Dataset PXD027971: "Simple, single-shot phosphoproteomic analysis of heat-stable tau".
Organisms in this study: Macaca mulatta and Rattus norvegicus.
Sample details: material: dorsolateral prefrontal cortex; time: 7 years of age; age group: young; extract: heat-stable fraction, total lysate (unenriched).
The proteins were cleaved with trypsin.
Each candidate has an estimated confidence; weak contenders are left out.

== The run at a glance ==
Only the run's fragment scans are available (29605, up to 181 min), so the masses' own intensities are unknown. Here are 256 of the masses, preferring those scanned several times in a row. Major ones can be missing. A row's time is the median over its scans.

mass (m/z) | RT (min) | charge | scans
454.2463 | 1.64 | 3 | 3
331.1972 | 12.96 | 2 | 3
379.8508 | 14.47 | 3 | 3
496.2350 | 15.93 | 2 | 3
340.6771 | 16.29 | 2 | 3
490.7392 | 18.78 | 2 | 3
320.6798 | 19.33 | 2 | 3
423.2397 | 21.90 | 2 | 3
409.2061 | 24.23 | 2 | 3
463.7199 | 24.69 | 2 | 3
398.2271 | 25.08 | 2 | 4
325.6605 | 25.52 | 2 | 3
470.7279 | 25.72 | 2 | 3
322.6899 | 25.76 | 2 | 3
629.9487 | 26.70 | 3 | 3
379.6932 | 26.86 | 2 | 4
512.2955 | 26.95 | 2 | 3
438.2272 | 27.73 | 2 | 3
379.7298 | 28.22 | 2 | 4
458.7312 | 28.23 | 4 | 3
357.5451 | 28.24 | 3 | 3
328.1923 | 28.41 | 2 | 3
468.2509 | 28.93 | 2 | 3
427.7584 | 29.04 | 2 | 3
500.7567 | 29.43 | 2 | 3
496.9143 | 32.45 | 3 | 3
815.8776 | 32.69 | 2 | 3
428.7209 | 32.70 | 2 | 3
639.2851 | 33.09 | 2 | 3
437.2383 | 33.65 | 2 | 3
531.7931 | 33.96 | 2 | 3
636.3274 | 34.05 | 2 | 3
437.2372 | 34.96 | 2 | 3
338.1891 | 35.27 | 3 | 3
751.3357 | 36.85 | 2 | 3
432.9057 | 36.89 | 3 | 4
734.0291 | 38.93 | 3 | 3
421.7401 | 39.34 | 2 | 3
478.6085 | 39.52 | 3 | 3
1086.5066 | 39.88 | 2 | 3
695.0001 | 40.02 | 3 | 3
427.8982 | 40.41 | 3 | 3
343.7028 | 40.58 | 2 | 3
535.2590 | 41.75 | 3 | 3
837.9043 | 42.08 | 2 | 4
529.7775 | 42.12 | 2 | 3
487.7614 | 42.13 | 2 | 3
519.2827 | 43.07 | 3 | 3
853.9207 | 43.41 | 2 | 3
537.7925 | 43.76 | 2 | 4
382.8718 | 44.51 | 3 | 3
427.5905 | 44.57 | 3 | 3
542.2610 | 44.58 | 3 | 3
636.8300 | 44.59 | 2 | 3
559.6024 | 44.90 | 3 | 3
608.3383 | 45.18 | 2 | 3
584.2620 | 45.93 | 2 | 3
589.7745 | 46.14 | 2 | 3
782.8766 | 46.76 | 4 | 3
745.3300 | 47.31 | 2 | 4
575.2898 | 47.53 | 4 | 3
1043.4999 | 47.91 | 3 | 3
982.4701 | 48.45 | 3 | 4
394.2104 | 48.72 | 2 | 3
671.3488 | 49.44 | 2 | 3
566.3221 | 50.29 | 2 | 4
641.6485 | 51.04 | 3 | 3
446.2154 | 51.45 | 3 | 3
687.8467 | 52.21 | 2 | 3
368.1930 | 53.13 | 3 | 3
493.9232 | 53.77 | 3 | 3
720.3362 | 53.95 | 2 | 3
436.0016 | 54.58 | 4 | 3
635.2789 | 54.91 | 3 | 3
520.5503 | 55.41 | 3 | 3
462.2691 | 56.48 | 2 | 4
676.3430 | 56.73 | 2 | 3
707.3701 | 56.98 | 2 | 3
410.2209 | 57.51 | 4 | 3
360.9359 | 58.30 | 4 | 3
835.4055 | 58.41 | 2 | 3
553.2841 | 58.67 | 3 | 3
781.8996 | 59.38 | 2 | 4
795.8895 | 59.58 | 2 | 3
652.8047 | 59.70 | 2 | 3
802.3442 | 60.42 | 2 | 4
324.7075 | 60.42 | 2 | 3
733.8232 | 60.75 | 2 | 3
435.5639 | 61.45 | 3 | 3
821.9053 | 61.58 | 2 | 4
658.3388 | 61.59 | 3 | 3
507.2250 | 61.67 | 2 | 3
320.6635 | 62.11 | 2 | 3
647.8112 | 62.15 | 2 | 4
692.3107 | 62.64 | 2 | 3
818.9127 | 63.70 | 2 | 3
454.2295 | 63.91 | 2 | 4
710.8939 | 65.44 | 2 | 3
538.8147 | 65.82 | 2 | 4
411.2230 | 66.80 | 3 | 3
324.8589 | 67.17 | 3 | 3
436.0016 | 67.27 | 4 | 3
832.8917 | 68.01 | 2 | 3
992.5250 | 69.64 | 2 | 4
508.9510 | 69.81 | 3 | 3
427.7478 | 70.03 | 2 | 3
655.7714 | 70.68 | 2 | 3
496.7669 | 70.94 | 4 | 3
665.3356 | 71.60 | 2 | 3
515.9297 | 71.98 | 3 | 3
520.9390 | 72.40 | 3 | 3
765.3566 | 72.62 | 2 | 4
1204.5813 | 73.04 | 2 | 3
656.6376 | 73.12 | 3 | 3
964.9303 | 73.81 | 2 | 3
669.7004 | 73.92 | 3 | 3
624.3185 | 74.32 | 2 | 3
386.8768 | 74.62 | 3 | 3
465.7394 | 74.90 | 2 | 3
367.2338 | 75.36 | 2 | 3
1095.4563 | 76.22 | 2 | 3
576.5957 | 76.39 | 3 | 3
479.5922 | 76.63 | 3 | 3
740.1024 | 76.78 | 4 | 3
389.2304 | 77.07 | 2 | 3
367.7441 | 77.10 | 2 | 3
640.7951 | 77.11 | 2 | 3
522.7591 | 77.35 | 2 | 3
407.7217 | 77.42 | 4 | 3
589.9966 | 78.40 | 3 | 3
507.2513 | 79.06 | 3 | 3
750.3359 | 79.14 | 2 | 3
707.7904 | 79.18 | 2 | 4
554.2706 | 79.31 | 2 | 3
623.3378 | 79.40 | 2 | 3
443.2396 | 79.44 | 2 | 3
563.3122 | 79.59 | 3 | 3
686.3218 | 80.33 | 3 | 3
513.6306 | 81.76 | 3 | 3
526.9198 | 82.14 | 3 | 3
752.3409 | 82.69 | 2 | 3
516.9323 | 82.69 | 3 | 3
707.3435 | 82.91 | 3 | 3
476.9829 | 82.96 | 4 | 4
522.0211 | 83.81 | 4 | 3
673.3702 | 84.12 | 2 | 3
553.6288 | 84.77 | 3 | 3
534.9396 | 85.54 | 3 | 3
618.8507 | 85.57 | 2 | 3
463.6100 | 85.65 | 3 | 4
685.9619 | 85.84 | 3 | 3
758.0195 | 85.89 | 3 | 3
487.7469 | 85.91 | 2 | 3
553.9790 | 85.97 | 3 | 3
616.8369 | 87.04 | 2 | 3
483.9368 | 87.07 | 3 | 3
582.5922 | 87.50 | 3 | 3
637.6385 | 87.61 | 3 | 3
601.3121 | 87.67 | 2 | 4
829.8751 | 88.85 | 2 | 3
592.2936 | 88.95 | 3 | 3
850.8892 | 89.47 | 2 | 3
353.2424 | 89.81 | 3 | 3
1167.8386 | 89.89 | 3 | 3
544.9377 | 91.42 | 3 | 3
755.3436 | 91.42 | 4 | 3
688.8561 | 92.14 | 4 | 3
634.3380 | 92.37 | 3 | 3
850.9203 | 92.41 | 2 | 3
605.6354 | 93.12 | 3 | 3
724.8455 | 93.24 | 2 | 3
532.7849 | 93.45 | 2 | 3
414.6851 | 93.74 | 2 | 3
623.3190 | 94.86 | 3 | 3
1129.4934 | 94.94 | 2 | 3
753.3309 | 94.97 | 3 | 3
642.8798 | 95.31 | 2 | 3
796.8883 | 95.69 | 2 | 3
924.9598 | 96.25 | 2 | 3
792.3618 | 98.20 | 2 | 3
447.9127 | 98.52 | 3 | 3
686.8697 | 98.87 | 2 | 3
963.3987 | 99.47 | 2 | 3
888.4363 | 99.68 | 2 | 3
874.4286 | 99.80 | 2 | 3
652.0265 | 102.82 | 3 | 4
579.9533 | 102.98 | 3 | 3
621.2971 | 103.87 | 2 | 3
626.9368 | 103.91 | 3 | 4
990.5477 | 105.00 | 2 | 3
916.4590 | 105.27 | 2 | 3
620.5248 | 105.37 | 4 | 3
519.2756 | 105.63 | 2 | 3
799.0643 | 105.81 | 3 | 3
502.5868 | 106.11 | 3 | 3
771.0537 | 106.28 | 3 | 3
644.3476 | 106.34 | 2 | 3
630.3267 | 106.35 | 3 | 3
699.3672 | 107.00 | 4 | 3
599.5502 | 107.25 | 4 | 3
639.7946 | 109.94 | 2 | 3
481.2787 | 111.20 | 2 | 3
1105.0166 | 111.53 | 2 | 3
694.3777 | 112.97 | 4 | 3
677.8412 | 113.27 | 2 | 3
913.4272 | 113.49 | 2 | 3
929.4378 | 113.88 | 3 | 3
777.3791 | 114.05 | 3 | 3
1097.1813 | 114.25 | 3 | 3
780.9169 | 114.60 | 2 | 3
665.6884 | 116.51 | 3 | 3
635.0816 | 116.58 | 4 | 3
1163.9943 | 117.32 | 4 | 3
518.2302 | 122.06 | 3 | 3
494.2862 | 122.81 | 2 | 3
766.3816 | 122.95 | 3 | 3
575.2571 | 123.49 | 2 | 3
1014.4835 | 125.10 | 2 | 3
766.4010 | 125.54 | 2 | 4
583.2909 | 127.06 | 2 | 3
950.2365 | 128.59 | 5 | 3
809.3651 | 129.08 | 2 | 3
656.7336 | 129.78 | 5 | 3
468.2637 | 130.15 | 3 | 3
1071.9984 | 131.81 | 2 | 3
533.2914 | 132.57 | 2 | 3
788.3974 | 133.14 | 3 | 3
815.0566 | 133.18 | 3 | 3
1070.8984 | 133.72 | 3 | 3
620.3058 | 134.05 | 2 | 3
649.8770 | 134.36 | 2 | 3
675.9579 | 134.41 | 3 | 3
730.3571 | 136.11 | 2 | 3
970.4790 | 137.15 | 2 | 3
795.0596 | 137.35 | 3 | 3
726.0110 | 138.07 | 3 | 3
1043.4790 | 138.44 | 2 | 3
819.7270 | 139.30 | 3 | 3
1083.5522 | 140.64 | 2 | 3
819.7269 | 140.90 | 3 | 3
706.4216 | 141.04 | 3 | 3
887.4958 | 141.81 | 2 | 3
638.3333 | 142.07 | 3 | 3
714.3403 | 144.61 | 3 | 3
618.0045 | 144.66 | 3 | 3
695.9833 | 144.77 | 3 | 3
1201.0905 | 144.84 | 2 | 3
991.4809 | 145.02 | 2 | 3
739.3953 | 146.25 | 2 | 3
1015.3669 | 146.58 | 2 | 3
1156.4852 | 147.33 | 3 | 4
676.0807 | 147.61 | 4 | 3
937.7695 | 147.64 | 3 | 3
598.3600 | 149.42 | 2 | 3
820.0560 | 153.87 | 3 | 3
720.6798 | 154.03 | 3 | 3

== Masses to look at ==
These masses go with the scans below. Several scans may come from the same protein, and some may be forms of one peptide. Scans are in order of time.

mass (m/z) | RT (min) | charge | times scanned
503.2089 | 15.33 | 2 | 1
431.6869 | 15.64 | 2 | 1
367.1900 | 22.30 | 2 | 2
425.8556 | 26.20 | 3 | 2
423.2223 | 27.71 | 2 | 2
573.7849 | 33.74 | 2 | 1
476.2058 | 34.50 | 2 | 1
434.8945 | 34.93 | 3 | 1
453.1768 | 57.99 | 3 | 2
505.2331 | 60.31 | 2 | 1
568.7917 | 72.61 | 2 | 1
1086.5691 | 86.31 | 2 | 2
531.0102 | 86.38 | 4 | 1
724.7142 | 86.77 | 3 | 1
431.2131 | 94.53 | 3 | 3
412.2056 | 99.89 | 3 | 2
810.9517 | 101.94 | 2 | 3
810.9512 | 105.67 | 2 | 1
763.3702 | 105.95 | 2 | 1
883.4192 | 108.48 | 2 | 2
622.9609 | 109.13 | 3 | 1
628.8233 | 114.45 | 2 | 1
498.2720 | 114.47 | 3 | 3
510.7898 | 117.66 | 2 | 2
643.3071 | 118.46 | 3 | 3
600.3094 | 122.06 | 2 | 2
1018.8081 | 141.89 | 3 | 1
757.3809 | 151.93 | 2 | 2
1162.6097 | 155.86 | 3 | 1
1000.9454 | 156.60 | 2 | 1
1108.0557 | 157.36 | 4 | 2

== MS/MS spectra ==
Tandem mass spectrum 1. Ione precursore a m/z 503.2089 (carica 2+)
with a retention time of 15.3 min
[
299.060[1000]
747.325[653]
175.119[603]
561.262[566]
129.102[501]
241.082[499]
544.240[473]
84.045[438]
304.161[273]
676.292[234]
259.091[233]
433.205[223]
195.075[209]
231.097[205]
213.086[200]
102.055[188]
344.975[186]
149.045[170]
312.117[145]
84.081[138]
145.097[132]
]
Matched peaks: [(175.12, "y1 +R"), (304.16, "y2 +E"), (433.21, "y3 +E"), (561.26, "y4 +Q"), (676.29, "y5 +D"), (747.33, "y6 +A"), (259.09, "b2 +EE"), (544.24, "y4-17"), (241.08, "b2-18"), (312.12, "b3-18"), (102.06, "a1"), (231.10, "a2"), (84.05, "imm. E-18")]
Putative IDs:
1. EEADQEER (secure, 99%)
From: Epsin 1 (EPN1, A0A1D5RGX9)

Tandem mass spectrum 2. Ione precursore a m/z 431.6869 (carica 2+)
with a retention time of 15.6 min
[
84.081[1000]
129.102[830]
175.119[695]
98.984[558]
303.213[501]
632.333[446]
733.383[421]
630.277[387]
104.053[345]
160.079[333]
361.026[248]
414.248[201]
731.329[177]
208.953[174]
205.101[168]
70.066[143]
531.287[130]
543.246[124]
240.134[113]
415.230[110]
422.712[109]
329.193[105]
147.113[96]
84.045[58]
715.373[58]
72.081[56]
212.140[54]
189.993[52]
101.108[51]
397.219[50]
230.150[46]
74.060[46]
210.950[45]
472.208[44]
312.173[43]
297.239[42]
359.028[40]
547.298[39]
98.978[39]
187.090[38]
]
Matched peaks: [(175.12, "y1 +R"), (472.21, "y3 +C[Carbamidomethyl]H"), (543.25, "y4 +A"), (630.28, "y5 +S"), (731.33, "y6 +T"), (205.10, "a2"), (74.06, "imm. T"), (104.05, "imm. M")]
Putative IDs:
1. MTSAC[Carbamidomethyl]HR (secure, 99%)
From: Mitochondrial import inner membrane translocase subunit Tim10 (Timm10, P62074, Rattus norvegicus)

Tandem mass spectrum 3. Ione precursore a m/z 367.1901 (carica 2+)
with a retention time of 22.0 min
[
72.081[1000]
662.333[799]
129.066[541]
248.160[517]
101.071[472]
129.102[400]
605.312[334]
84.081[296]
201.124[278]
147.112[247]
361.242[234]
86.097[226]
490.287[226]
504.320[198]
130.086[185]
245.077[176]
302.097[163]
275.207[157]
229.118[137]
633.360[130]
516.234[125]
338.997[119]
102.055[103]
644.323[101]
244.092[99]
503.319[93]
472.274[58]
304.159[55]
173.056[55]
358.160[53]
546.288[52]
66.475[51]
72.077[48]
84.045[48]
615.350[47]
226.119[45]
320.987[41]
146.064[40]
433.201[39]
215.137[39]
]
Matched peaks: no assignments
Putative IDs: no confident match

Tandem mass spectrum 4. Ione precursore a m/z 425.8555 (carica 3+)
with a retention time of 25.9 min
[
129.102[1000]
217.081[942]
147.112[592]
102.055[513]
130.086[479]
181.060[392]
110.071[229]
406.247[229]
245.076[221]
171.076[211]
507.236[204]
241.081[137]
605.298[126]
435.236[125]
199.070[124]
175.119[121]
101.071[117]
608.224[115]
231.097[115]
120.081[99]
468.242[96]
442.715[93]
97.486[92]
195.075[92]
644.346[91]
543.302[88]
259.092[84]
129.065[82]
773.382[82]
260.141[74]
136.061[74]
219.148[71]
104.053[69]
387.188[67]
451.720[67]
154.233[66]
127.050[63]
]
Matched peaks: [(147.11, "y1 +K"), (406.25, "y3 +MK"), (543.30, "y4 +H"), (644.35, "y5 +T"), (773.38, "y6 +E"), (451.72, "y7^2 +E"), (245.08, "b2 +DE"), (129.10, "y1-18"), (130.09, "y1-17"), (442.72, "y7-18^2"), (507.24, "y8-18^2"), (217.08, "a2"), (231.10, "int(ET)"), (241.08, "int(EE-18)"), (259.09, "int(EE)"), (260.14, "int(MK)"), (102.06, "imm. E"), (104.05, "imm. M"), (110.07, "imm. H")]
Putative IDs:
1. DEEEETHMKK (secure, 99%)
From: Drebrin (DBN1, F6WFH5)

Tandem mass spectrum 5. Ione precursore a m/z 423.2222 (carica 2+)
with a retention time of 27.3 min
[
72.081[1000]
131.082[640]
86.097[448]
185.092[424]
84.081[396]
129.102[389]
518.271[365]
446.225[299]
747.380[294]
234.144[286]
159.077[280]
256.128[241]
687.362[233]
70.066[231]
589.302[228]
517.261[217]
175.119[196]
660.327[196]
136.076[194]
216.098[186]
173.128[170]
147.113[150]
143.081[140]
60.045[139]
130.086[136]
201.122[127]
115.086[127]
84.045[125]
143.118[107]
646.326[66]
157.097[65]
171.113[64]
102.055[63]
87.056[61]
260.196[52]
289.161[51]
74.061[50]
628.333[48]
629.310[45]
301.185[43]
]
Matched peaks: [(147.11, "y1 +K"), (234.14, "y2 +S"), (446.23, "y4 +PD"), (517.26, "y5 +A"), (687.36, "y7 +GL"), (159.08, "b2 +SA"), (216.10, "b3 +G"), (129.10, "y1-18"), (130.09, "y1-17"), (60.05, "a1"), (131.08, "a2"), (70.07, "imm. P"), (84.08, "imm. K-17"), (86.10, "imm. L/I")]
Putative IDs:
1. SAGLAPDSK (secure, 99%)
From: Adenosine 5'-monophosphoramidase HINT3 (HINT3, A0A1D5QWF7)

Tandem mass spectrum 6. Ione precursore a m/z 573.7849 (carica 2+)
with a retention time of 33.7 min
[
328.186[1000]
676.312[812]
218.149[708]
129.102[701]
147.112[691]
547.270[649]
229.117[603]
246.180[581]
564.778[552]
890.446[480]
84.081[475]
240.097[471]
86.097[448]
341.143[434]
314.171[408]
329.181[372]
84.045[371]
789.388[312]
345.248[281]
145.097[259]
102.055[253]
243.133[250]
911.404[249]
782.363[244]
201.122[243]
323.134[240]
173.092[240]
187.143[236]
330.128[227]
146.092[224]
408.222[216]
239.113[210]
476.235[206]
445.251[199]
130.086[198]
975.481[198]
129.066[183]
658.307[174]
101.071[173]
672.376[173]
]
Matched peaks: [(147.11, "y1 +K"), (218.15, "y2 +A"), (476.24, "y4 +EE"), (547.27, "y5 +A"), (676.31, "y6 +E"), (890.45, "y8 +TL"), (129.10, "y1-18"), (130.09, "y1-17"), (201.12, "y2-17"), (329.18, "y3-18"), (658.31, "y6-18"), (239.11, "b2-18"), (240.10, "b2-17"), (341.14, "b3-17"), (782.36, "b7-18"), (911.40, "b8-18"), (101.07, "a1"), (564.78, "prec-18^2"), (243.13, "int(LE)"), (314.17, "int(LEA)"), (330.13, "int(EAE)"), (84.05, "imm. E-18"), (84.08, "imm. K-17"), (86.10, "imm. L/I"), (102.06, "imm. E")]
Putative IDs:
1. QQTLEAEEAK (secure, 99%)
From: Drebrin (DBN1, F6WFH5)

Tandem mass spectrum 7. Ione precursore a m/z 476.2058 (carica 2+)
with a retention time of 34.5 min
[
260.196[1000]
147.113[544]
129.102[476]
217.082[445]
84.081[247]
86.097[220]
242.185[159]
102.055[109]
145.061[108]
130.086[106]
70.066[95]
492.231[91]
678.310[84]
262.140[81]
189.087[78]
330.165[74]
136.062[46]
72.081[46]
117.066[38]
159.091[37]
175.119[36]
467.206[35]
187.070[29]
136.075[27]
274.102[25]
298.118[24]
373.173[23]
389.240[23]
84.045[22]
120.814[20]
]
Matched peaks: [(147.11, "y1 +K"), (262.14, "y2 +D"), (492.23, "y4 +TE"), (678.31, "y5 +W"), (145.06, "b2 +SG"), (274.10, "b3 +E"), (129.10, "y1-18"), (130.09, "y1-17"), (373.17, "y3-18"), (117.07, "a2"), (467.21, "prec-18^2"), (84.05, "imm. E-18"), (84.08, "imm. K-17"), (102.06, "imm. E"), (159.09, "imm. W")]
Putative IDs:
1. SGEWTEDK (probable, 90%)
From: Calcyphosin (CAPS, A0A5F7ZLB5)

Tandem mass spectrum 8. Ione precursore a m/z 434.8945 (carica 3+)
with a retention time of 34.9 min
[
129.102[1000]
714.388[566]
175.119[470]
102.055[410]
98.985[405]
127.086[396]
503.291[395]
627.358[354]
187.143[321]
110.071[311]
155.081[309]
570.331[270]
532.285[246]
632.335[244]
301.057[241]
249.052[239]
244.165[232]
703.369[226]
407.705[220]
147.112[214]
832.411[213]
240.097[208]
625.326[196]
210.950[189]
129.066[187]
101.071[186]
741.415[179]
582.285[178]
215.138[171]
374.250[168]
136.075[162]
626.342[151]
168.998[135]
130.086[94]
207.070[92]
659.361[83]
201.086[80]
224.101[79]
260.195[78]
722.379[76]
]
Relative to scan 6, the neutral mass is about 156.11 Da heavier. Shifted by that mass: that scan's y2 to 374.25 (y3 here), y4 to 632.34 (y5 here), y5 to 703.37 (y6 here), y6 to 832.41 (y7 here).
Matched peaks: [(175.12, "y1 +R"), (374.25, "y3 +AK"), (503.29, "y4 +E"), (632.34, "y5 +E"), (703.37, "y6 +A"), (832.41, "y7 +E"), (407.71, "y7-18^2"), (240.10, "b2-17"), (582.29, "b5-18"), (101.07, "a1"), (102.06, "imm. E")]
Putative IDs:
1. QQTLEAEEAKR (secure, 99%)
From: Drebrin (DBN1, F6WFH5)

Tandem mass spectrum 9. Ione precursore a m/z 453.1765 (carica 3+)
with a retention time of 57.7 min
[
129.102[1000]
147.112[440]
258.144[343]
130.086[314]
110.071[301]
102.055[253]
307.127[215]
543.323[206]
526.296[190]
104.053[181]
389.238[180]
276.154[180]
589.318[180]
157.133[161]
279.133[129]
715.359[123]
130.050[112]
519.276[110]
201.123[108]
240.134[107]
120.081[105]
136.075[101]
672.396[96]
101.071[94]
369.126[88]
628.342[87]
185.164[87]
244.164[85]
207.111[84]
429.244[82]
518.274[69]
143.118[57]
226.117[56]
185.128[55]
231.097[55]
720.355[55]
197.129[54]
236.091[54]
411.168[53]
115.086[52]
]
Matched peaks: no assignments
Putative IDs: unassigned

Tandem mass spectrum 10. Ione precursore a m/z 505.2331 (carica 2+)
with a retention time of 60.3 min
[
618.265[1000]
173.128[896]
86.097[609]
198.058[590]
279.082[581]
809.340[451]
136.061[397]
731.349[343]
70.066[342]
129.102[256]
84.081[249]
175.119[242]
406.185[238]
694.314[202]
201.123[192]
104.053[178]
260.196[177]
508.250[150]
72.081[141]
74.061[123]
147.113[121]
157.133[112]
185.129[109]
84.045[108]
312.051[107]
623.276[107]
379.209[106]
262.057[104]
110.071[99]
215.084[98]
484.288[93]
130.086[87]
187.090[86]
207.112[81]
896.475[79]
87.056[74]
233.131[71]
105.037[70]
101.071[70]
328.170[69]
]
Matched peaks: [(175.12, "y1 +R"), (379.21, "y3 +FG"), (508.25, "y4 +E"), (623.28, "y5 +D"), (694.31, "y6 +A"), (809.34, "y7 +D"), (201.12, "b2 +SL"), (173.13, "a2"), (84.05, "imm. E-18"), (86.10, "imm. L/I")]
Putative IDs:
1. SLDADEFGR (secure, 99%)
From: Calcyphosin (CAPS, A0A5F7ZLB5)

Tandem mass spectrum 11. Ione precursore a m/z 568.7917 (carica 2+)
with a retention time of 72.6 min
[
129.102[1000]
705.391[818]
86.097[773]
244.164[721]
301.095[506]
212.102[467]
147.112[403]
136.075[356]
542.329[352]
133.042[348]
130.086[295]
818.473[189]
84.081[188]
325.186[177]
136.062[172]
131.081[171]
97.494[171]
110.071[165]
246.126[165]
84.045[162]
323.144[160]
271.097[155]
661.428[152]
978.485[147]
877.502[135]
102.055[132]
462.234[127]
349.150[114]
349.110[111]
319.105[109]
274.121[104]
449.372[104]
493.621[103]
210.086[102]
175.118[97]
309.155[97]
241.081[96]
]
Matched peaks: [(147.11, "y1 +K"), (244.16, "y2 +P"), (542.33, "y5 +GQL"), (705.39, "y6 +Y"), (818.47, "y7 +L"), (319.11, "b3 +ASC[Carbamidomethyl]"), (129.10, "y1-18"), (130.09, "y1-17"), (301.10, "b3-18"), (131.08, "a2"), (246.13, "int(C[Carbamidomethyl]L-28)"), (274.12, "int(C[Carbamidomethyl]L)"), (349.15, "int(YGQ)"), (462.23, "int(LYGQ)"), (84.05, "imm. Q-17"), (84.08, "imm. K-17"), (86.10, "imm. L/I"), (133.04, "imm. C(cam)"), (136.08, "imm. Y")]
Putative IDs:
1. ASC[Carbamidomethyl]LYGQLPK (probable, 95%)
From: Glutathione S-transferase P (GSTP1, Q28514)

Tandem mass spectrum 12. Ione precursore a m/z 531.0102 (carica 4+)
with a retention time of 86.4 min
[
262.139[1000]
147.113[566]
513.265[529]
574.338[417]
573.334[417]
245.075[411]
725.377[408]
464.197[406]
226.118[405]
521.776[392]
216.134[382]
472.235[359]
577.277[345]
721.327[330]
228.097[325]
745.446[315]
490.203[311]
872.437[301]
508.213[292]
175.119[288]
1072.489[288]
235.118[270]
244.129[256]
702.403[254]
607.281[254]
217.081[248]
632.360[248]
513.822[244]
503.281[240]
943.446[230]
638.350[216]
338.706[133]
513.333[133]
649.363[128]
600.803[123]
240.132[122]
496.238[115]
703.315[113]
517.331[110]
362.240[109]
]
Matched peaks: [(147.11, "y1 +K"), (262.14, "y2 +D"), (464.20, "y4 +SD"), (577.28, "y5 +I"), (943.45, "y9"), (1072.49, "y10 +E"), (472.24, "b4"), (872.44, "b16^2"), (244.13, "y2-18")]
Putative IDs:
1. VKDEFSVDKEASAHISDDK as its M+1 isotope (probable, 90%)
From: Microtubule-associated protein (EGK_04746, G7N8T0)
Probable second peptide in the scan: HPDASVNFSEFSKK (3+, m/z 531.60): b2 235.12, y3 362.24, b5 508.21, b6 607.28, y5 638.35, b7 721.33, y6 725.38

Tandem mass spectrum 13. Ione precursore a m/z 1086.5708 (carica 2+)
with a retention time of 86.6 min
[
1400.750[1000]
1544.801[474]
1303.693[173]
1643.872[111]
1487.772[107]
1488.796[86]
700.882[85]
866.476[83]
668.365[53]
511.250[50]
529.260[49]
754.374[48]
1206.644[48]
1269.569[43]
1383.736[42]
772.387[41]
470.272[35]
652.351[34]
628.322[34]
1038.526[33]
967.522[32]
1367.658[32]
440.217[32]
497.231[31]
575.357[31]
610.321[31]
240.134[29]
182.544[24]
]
Matched peaks: [(470.27, "y4"), (668.37, "y6 +PT"), (866.48, "y8 +PT"), (967.52, "y9 +T"), (1206.64, "y12 +PAA"), (1303.69, "y13 +P"), (652.35, "y13^2"), (1400.75, "y14 +P"), (700.88, "y14^2"), (1487.77, "y15 +S"), (1544.80, "y16 +G"), (1643.87, "y17 +V"), (529.26, "b6"), (628.32, "b7 +V"), (772.39, "b9 +GS"), (1383.74, "y14-17"), (240.13, "b3-18"), (440.22, "b5-18"), (511.25, "b6-18"), (610.32, "b7-18"), (754.37, "b9-18")]
Putative IDs:
1. GSLAEAVGSPPPAATPTPTPPTR (probable, 90%)
From: Epsin 1 (EPN1, A0A1D5RGX9)

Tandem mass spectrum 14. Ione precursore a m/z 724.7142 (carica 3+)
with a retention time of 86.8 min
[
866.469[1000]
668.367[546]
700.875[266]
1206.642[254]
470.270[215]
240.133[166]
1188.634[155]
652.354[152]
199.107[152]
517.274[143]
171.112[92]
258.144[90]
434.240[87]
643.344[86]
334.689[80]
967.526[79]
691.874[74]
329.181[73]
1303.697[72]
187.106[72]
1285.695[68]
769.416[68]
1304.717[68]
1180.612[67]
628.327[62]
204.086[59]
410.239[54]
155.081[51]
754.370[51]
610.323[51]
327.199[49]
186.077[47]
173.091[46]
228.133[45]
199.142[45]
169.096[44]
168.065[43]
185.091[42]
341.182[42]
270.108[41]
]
The same neutral mass as scan 13, at another charge and at about the same time. Shared peaks include that scan's y4, y6, y8, y9, y12, y13, y13^2 and y14^2.
Matched peaks: [(470.27, "y4"), (668.37, "y6 +PT"), (334.69, "y6^2"), (769.42, "y7 +T"), (866.47, "y8 +P"), (967.53, "y9 +T"), (1206.64, "y12 +PAA"), (1303.70, "y13 +P"), (652.35, "y13^2"), (700.88, "y14^2 +P"), (258.14, "b3 +GSL"), (329.18, "b4 +A"), (628.33, "b7 +EAV"), (1188.63, "y12-18"), (1285.70, "y13-18"), (643.34, "y13-18^2"), (691.87, "y14-18^2"), (240.13, "b3-18"), (610.32, "b7-18"), (754.37, "b9-18"), (155.08, "int(AT-18)"), (169.10, "int(PA)"), (171.11, "int(AV)"), (173.09, "int(AT)"), (185.09, "int(SP)"), (199.11, "int(TP)"), (228.13, "int(AVG)"), (341.18, "int(VGSP)"), (434.24, "int(PPPAA)")]
Putative IDs:
1. GSLAEAVGSPPPAATPTPTPPTR (secure, 99%)
From: Epsin 1 (EPN1, A0A1D5RGX9)

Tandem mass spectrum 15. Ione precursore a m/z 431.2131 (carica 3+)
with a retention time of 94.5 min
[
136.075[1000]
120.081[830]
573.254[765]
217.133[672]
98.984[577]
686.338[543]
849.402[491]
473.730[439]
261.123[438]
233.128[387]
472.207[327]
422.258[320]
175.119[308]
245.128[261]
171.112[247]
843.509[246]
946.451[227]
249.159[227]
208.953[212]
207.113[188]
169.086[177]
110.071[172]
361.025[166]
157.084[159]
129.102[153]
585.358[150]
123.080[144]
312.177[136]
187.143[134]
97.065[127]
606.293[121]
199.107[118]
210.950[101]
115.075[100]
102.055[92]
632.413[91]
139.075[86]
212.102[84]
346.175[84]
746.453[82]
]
Matched peaks: [(175.12, "y1 +R"), (312.18, "y2 +H"), (472.21, "y3 +C[Carbamidomethyl]"), (573.25, "y4 +T"), (686.34, "y5 +I"), (849.40, "y6 +Y"), (946.45, "y7 +P"), (473.73, "y7^2"), (199.11, "b2 +TP"), (346.18, "b3 +F"), (606.29, "b5 +PY"), (171.11, "a2"), (217.13, "int(PF-28)"), (233.13, "int(PY-28)"), (245.13, "int(PF)"), (261.12, "int(PY)"), (110.07, "imm. H"), (120.08, "imm. F"), (136.08, "imm. Y")]
Putative IDs:
1. TPFPYITC[Carbamidomethyl]HR (secure, 99%)
From: Drebrin (DBN1, F6WFH5)

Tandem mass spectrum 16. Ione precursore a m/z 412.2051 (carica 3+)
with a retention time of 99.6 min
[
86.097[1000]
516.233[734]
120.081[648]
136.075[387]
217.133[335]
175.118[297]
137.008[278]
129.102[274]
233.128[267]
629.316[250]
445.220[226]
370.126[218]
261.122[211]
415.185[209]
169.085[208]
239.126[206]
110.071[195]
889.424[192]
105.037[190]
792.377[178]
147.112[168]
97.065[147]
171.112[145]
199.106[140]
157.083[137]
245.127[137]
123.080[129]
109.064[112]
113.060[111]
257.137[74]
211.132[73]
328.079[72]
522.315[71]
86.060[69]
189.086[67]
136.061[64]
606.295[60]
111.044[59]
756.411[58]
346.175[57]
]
Relative to scan 15, the neutral mass is about 57.02 Da lighter. Shared peaks include that scan's b2, b3, b5 and y1. Moved by the same mass: scan 15's y3 to 415.19, y4 to 516.23, y5 to 629.32, y6 to 792.38, y7 to 889.42.
Matched peaks: [(175.12, "y1 +R"), (415.19, "y3 +CH"), (516.23, "y4 +T"), (629.32, "y5 +I"), (792.38, "y6 +Y"), (889.42, "y7 +P"), (445.22, "y7^2"), (199.11, "b2 +TP"), (346.18, "b3 +F"), (606.30, "b5 +PY"), (171.11, "a2"), (217.13, "int(PF-28)"), (233.13, "int(PY-28)"), (245.13, "int(PF)"), (261.12, "int(PY)"), (86.10, "imm. L/I"), (110.07, "imm. H"), (120.08, "imm. F"), (136.08, "imm. Y")]
Putative IDs:
1. TPFPYITCHR (secure, 99%)
From: Drebrin (DBN1, F6WFH5)

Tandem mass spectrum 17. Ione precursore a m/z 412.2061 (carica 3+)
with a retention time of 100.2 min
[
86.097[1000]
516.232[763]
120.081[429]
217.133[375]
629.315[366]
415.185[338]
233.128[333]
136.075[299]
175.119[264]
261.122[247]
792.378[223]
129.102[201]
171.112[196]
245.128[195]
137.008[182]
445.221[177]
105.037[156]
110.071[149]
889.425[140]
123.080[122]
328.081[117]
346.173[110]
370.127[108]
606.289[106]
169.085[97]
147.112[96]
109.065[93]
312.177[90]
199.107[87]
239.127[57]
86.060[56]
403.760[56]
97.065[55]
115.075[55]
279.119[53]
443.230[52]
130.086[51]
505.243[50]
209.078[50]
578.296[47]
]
The same precursor as scan 16. Shared peaks include scan 16's b5, y1, y3, y4, y5, y6, y7 and y7^2.
Matched peaks: [(175.12, "y1 +R"), (312.18, "y2 +H"), (415.19, "y3 +C"), (516.23, "y4 +T"), (629.32, "y5 +I"), (792.38, "y6 +Y"), (889.43, "y7 +P"), (445.22, "y7^2"), (199.11, "b2 +TP"), (346.17, "b3 +F"), (443.23, "b4 +P"), (606.29, "b5 +Y"), (171.11, "a2"), (578.30, "a5"), (217.13, "int(PF-28)"), (233.13, "int(PY-28)"), (245.13, "int(PF)"), (261.12, "int(PY)"), (505.24, "int(PFPY)"), (86.10, "imm. L/I"), (110.07, "imm. H"), (120.08, "imm. F"), (136.08, "imm. Y")]
Putative IDs:
1. TPFPYITCHR (secure, 99%)
From: Drebrin (DBN1, F6WFH5)

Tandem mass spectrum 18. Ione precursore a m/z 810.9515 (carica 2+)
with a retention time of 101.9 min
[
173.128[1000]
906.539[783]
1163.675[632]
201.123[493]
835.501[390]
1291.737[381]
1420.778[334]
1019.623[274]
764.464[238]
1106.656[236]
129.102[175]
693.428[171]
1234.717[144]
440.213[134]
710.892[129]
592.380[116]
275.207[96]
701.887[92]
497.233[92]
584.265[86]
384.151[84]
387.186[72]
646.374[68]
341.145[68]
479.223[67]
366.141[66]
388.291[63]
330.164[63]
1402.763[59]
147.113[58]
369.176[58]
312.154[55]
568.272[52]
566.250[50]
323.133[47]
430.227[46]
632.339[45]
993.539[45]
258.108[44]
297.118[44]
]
Matched peaks: [(147.11, "y1 +K"), (275.21, "y2 +K"), (388.29, "y3 +I"), (592.38, "y5 +GF"), (693.43, "y6 +T"), (764.46, "y7 +A"), (835.50, "y8 +A"), (906.54, "y9 +A"), (1019.62, "y10 +I"), (1106.66, "y11 +S"), (1163.68, "y12 +G"), (1234.72, "y13 +A"), (1291.74, "y14 +G"), (646.37, "y14^2"), (1420.78, "y15 +E"), (710.89, "y15^2"), (201.12, "b2 +TV"), (330.16, "b3 +E"), (387.19, "b4 +G"), (129.10, "y1-18"), (1402.76, "y15-18"), (701.89, "y15-18^2"), (312.15, "b3-18"), (369.18, "b4-18"), (440.21, "b5-18"), (497.23, "b6-18"), (584.27, "b7-18"), (173.13, "a2"), (258.11, "int(EGA)")]
Putative IDs:
1. TVEGAGSIAAATGFIKK (secure, 99%)
From: Alpha-synuclein (SNCA, P61143)

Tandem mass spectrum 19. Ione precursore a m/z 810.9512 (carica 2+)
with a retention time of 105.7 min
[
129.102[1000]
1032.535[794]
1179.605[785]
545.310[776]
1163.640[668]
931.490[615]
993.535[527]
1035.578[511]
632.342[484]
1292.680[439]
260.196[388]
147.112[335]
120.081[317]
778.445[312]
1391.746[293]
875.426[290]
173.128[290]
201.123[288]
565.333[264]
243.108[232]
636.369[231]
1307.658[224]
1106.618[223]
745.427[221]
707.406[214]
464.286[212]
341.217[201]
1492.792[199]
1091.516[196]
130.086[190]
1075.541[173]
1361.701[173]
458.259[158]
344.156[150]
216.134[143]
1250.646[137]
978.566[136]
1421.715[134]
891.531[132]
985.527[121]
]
Matched peaks: [(147.11, "y1 +K"), (260.20, "y2 +I"), (464.29, "y4 +GF"), (565.33, "y5 +T"), (636.37, "y6 +A"), (707.41, "y7 +A"), (778.45, "y8 +A"), (891.53, "y9 +I"), (978.57, "y10 +S"), (1035.58, "y11 +G"), (1106.62, "y12 +A"), (1163.64, "y13 +G"), (1292.68, "y14 +E"), (1391.75, "y15 +V"), (1492.79, "y16 +T"), (458.26, "b4"), (985.53, "b11"), (1361.70, "b15"), (129.10, "y1-18"), (130.09, "y1-17"), (173.13, "int(TV-28)"), (201.12, "int(TV)"), (120.08, "imm. F")]
Putative IDs:
1. KTVEGAGSIAAATGFIK (secure, 99%)
From: Alpha-synuclein (SNCA, P61143)

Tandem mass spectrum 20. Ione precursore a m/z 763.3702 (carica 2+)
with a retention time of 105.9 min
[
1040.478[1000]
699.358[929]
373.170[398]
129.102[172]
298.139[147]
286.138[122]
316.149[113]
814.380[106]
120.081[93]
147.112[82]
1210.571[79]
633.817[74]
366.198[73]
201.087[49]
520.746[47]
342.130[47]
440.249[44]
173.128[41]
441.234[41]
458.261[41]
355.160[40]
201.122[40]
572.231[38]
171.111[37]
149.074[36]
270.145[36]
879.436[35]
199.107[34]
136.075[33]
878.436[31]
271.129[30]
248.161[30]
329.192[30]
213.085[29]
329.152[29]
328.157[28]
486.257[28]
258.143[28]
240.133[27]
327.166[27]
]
Matched peaks: [(329.19, "y3 +GPR"), (699.36, "y6 +PC[Carbamidomethyl]L"), (814.38, "y7 +D"), (1040.48, "y9 +PE"), (520.75, "y9^2"), (316.15, "b3 +DSL"), (373.17, "b4 +G"), (486.26, "b5 +L"), (298.14, "b3-18"), (355.16, "b4-18"), (458.26, "a5"), (171.11, "int(LG)"), (173.13, "int(SL-28)"), (201.12, "int(SL)"), (213.09, "int(DP)"), (240.13, "int(SLG-18)"), (258.14, "int(SLG)"), (342.13, "int(PED)")]
Putative IDs:
1. DSLGLPEDPC[Carbamidomethyl]LGPR (probable, 90%)
From: Capping protein, Arp2/3 and myosin-I linker protein 2 (CARMIL2, A0A1D5QSG7)

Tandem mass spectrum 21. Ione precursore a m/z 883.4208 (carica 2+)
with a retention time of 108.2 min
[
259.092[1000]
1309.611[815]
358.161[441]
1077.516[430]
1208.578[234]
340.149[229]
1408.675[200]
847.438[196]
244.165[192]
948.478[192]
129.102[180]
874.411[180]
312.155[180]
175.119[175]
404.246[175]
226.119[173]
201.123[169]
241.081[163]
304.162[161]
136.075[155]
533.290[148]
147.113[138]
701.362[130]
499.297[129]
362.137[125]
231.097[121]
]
Matched peaks: [(147.11, "y1 +K"), (404.25, "y4 +GSL"), (533.29, "y5 +E"), (847.44, "y7 +WQ"), (948.48, "y8 +T"), (1077.52, "y9 +E"), (1309.61, "y11 +TM"), (1408.68, "y12 +V"), (259.09, "b2 +EE"), (358.16, "b3 +V"), (129.10, "y1-18"), (241.08, "b2-18"), (340.15, "b3-18"), (231.10, "a2"), (874.41, "prec-18^2"), (201.12, "int(VT)"), (362.14, "int(TME)")]
Putative IDs:
1. EEVVTMETWQEGSLK (secure, 99%)
From: Glutathione S-transferase P (GSTP1, Q28514)

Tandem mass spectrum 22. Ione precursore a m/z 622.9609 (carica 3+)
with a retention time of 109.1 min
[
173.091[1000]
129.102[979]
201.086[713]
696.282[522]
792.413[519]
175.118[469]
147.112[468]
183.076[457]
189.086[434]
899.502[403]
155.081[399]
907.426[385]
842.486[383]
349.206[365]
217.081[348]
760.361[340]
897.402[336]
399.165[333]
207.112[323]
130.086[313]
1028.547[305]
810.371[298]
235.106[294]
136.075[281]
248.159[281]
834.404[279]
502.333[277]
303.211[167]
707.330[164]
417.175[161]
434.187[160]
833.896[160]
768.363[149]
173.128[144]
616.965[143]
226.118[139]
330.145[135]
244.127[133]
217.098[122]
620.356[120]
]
Matched peaks: no assignments
Putative IDs: no peptide assigned

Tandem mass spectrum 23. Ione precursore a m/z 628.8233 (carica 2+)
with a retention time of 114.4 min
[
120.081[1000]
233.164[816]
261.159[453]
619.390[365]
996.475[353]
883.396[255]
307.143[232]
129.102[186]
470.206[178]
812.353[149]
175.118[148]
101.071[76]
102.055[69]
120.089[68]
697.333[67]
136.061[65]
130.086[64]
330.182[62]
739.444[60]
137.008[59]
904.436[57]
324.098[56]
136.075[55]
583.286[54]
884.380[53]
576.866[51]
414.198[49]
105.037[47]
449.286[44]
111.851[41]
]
Matched peaks: [(307.14, "y2 +C[Carbamidomethyl]K"), (470.21, "y3 +Y"), (583.29, "y4 +L"), (697.33, "y5 +N"), (812.35, "y6 +D"), (883.40, "y7 +A"), (996.48, "y8 +L"), (261.16, "b2 +FL"), (129.10, "y1-18"), (130.09, "y1-17"), (233.16, "a2"), (324.10, "int(YC[Carbamidomethyl])"), (414.20, "int(LADN)"), (120.08, "imm. F"), (136.08, "imm. Y")]
Putative IDs:
1. FLLADNLYC[Carbamidomethyl]K (secure, 99%)
From: Prefoldin subunit 3 (EGK_21124, G7NSY7)

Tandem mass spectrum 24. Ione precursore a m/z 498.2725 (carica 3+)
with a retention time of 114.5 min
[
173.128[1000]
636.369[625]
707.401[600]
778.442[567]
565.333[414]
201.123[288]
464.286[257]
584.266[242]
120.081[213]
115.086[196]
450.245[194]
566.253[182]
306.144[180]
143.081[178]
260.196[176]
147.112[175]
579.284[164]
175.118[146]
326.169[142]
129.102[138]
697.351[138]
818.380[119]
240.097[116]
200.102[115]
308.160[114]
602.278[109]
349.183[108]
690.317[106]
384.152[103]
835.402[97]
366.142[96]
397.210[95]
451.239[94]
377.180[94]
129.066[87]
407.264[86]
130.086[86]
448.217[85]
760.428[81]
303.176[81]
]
Against scan 19, the neutral mass is about 128.09 Da lighter. Recurring here: that scan's y1, y2, y4, y5, y6, y7 and y8.
Matched peaks: [(147.11, "y1 +K"), (260.20, "y2 +I"), (407.26, "y3 +F"), (464.29, "y4 +G"), (565.33, "y5 +T"), (636.37, "y6 +A"), (707.40, "y7 +A"), (778.44, "y8 +A"), (201.12, "b2 +TV"), (602.28, "b7"), (129.10, "y1-18"), (130.09, "y1-17"), (760.43, "y8-18"), (584.27, "b7-18"), (697.35, "b8-18"), (173.13, "a2"), (115.09, "int(AA-28)"), (129.07, "int(GA)"), (143.08, "int(AA)"), (306.14, "int(TGF)"), (377.18, "int(ATGF)"), (120.08, "imm. F")]
Putative IDs:
1. TVEGAGSIAAATGFIK (secure, 99%)
From: Alpha-synuclein (SNCA, P61143)

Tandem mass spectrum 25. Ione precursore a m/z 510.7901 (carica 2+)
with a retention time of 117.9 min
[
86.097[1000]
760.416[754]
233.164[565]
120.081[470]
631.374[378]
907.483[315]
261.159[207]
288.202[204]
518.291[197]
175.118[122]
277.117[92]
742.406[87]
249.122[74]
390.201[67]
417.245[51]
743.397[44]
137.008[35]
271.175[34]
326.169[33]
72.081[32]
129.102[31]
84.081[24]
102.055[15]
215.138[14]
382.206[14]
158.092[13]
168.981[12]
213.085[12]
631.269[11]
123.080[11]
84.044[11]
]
Matched peaks: [(175.12, "y1 +R"), (288.20, "y2 +L"), (417.25, "y3 +E"), (518.29, "y4 +T"), (631.37, "y5 +L"), (760.42, "y6 +E"), (907.48, "y7 +F"), (261.16, "b2 +IF"), (390.20, "b3 +E"), (158.09, "y1-17"), (271.18, "y2-17"), (742.41, "y6-18"), (743.40, "y6-17"), (233.16, "a2"), (215.14, "int(LT)"), (249.12, "int(FE-28)"), (277.12, "int(FE)"), (84.04, "imm. E-18"), (86.10, "imm. L/I"), (102.06, "imm. E"), (120.08, "imm. F")]
Putative IDs:
1. IFELTELR (secure, 99%)
From: Homer protein homolog 1 (HOMER1, F7HNK9)

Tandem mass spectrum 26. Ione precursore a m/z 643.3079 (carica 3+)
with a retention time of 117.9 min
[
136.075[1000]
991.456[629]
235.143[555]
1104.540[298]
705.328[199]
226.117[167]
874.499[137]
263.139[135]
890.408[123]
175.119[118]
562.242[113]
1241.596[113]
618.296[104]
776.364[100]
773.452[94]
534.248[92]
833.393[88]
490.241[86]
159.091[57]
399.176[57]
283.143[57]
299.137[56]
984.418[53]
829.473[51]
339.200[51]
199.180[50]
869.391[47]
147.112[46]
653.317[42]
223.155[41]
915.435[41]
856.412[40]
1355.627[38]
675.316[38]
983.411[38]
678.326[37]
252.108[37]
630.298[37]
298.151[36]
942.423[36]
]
Matched peaks: no assignments
Putative IDs: no peptide assigned

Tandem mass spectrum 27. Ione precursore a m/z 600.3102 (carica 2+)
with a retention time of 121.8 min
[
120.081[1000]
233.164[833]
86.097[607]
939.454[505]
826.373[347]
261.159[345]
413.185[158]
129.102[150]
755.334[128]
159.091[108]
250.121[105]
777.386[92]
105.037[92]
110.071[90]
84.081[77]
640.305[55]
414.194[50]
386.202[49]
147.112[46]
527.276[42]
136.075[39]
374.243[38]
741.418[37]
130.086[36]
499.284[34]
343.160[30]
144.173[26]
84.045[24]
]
Relative to scan 23, the neutral mass is about 57.03 Da lighter. The peaks in common include scan 23's b2. Moved by the same mass: scan 23's y2 to 250.12, y3 to 413.19, y5 to 640.31, y6 to 755.33, y7 to 826.37.
Matched peaks: [(147.11, "y1 +K"), (250.12, "y2 +C"), (413.19, "y3 +Y"), (640.31, "y5 +NL"), (755.33, "y6 +D"), (826.37, "y7 +A"), (939.45, "y8 +L"), (261.16, "b2 +FL"), (374.24, "b3 +L"), (129.10, "y1-18"), (130.09, "y1-17"), (233.16, "a2"), (343.16, "int(DNL)"), (414.19, "int(LADN)"), (84.08, "imm. K-17"), (86.10, "imm. L/I"), (120.08, "imm. F"), (136.08, "imm. Y")]
Putative IDs:
1. FLLADNLYCK (secure, 99%)
From: Prefoldin subunit 3 (EGK_21124, G7NSY7)

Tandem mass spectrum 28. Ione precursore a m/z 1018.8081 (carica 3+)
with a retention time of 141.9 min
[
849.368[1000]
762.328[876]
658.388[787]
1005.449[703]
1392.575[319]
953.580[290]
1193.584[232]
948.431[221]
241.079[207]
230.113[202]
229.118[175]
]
Matched peaks: [(762.33, "y6"), (849.37, "y7 +S"), (948.43, "y8 +V"), (1005.45, "y9 +G"), (1392.58, "y12 +EEE"), (1193.58, "b10"), (229.12, "int(EV)"), (230.11, "int(TQ)")]
Putative IDs:
1. FKTQPVTFDEIQEVEEEGVSPMEEEK (uncertain, 60%)
From: Uncharacterized protein C11orf96 homolog (Ag2, A8IHN8, Rattus norvegicus), if the peptide is right

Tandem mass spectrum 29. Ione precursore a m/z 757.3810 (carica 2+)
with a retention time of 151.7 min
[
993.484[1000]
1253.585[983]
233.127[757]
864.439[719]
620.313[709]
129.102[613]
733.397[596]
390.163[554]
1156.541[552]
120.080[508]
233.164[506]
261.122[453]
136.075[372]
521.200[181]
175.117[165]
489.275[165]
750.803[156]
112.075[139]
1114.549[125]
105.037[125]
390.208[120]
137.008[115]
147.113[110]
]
Matched peaks: [(175.12, "y1 +R"), (390.21, "y3 +TN"), (489.28, "y4 +V"), (620.31, "y5 +M"), (733.40, "y6 +L"), (864.44, "y7 +M"), (993.48, "y8 +E"), (1156.54, "y9 +Y"), (1253.59, "y10 +P"), (233.16, "a2"), (233.13, "int(PY-28)"), (261.12, "int(PY)"), (390.16, "int(PYE)"), (521.20, "int(PYEM)"), (120.08, "imm. F"), (136.08, "imm. Y")]
Putative IDs:
1. IFPYEMLMVTNR (secure, 99%)
From: Actin binding LIM protein 1 (ABLIM1, F6YH36)

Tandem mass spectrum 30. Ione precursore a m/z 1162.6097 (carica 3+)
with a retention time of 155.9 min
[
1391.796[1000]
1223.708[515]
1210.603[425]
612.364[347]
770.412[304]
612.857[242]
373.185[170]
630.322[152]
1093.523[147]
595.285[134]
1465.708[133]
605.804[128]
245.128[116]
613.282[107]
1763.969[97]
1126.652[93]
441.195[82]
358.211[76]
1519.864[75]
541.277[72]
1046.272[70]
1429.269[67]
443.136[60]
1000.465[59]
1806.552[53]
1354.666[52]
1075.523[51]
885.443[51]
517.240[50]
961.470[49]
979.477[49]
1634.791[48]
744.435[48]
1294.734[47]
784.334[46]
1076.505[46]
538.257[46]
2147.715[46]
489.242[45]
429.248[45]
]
Matched peaks: [(744.44, "y6"), (1126.65, "y10"), (1223.71, "y11 +P"), (612.36, "y11^2"), (1294.73, "y12 +A"), (1391.80, "y13 +P"), (1519.86, "y14 +Q"), (1763.97, "y16 +PF"), (517.24, "b5"), (630.32, "b6 +L"), (245.13, "a3"), (489.24, "a5"), (358.21, "int(PFL)"), (373.19, "int(PFQ)"), (541.28, "int(PFQPA)")]
Putative IDs:
1. ASNPFLPGGGPATGPSVTNPFQPAPPATLTLNQLR (probable, 90%)
From: Epsin 1 (EPN1, A0A1D5RGX9)

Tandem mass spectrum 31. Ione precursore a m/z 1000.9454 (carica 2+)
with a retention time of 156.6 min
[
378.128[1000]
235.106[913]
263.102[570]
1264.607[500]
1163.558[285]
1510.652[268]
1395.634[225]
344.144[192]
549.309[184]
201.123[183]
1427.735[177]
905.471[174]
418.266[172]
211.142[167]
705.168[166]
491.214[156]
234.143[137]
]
Matched peaks: [(234.14, "y2 +SK"), (418.27, "y4 +AL"), (549.31, "y5 +M"), (905.47, "y8 +EVQ"), (1163.56, "y10 +EE"), (1264.61, "y11 +T"), (1395.63, "y12 +M"), (1510.65, "y13 +D"), (263.10, "b2 +DF"), (378.13, "b3 +D"), (491.21, "b4 +L"), (235.11, "a2"), (201.12, "int(LS)"), (344.14, "int(DLD)")]
Putative IDs:
1. DFDLDMTEEEVQMALSK (secure, 99%)
From: BSD domain containing 1 (BSDC1, F7CY03)

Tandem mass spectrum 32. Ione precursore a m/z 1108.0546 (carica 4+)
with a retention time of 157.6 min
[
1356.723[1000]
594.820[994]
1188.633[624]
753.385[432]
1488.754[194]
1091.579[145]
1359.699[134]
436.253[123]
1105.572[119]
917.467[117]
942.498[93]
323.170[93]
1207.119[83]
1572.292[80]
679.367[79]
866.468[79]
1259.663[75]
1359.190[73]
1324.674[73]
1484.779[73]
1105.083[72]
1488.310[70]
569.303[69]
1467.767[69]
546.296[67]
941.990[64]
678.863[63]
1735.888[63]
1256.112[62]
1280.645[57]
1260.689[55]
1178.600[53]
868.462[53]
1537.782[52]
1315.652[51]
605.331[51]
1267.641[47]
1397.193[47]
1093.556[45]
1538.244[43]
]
Matched peaks: no assignments
Putative IDs: unidentified

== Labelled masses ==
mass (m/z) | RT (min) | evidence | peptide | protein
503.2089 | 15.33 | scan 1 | EEADQEER | EPN1
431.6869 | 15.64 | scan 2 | MTSAC[Carbamidomethyl]HR | Timm10
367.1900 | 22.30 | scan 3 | unknown | -
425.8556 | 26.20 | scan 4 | DEEEETHMKK | DBN1
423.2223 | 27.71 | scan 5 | SAGLAPDSK | HINT3
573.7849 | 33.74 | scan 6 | QQTLEAEEAK | DBN1
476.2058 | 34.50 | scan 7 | SGEWTEDK | CAPS
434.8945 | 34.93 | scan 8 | QQTLEAEEAKR | DBN1
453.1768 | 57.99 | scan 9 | unknown | -
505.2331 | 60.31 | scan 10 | SLDADEFGR | CAPS
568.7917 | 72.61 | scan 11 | ASC[Carbamidomethyl]LYGQLPK | GSTP1
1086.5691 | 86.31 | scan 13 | GSLAEAVGSPPPAATPTPTPPTR | EPN1
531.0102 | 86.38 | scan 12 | VKDEFSVDKEASAHISDDK as its M+1 isotope | Microtubule-associated protein (G7N8T0)
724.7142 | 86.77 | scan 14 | GSLAEAVGSPPPAATPTPTPPTR | EPN1
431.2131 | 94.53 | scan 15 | TPFPYITC[Carbamidomethyl]HR | DBN1
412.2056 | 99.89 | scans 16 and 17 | TPFPYITCHR | DBN1
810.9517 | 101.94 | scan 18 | TVEGAGSIAAATGFIKK | SNCA
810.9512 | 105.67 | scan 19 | KTVEGAGSIAAATGFIK | SNCA
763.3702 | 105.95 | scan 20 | DSLGLPEDPC[Carbamidomethyl]LGPR | CARMIL2
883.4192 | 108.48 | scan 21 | EEVVTMETWQEGSLK | GSTP1
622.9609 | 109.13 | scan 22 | unknown | -
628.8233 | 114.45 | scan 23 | FLLADNLYC[Carbamidomethyl]K | Prefoldin subunit 3 (G7NSY7)
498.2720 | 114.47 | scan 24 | TVEGAGSIAAATGFIK | SNCA
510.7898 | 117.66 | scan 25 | IFELTELR | HOMER1
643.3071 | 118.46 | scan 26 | unknown | -
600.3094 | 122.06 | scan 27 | FLLADNLYCK | Prefoldin subunit 3 (G7NSY7)
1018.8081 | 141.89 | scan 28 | FKTQPVTFDEIQEVEEEGVSPMEEEK (uncertain) | Ag2, if the peptide is right
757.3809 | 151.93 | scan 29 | IFPYEMLMVTNR | ABLIM1
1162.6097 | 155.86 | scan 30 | ASNPFLPGGGPATGPSVTNPFQPAPPATLTLNQLR | EPN1
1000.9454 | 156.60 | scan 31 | DFDLDMTEEEVQMALSK | BSDC1
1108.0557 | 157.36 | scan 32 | unknown | -

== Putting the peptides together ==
- Scans 1, 13, 14 and 30: 3 peptides of Epsin 1 (EPN1, A0A1D5RGX9). These scans cover residues 308-315, 532-554 and 586-620 of its 662 residues.
- Scans 4, 6, 8, 15, 16 and 17: 4 peptides of Drebrin (DBN1, F6WFH5). These scans cover residues 239-249, 262-271 and 346-355 of its 695 residues.
- Scans 7 and 10: 2 peptides of Calcyphosin (CAPS, A0A5F7ZLB5). These scans cover residues 155-163 and 247-254 of its 304 residues.
- Scans 11 and 21: 2 peptides of Glutathione S-transferase P (GSTP1, Q28514). These scans cover residues 31-55 of its 210 residues.
- Scans 18, 19 and 24: 3 peptides of Alpha-synuclein (SNCA, P61143). These scans cover residues 80-97 of its 140 residues.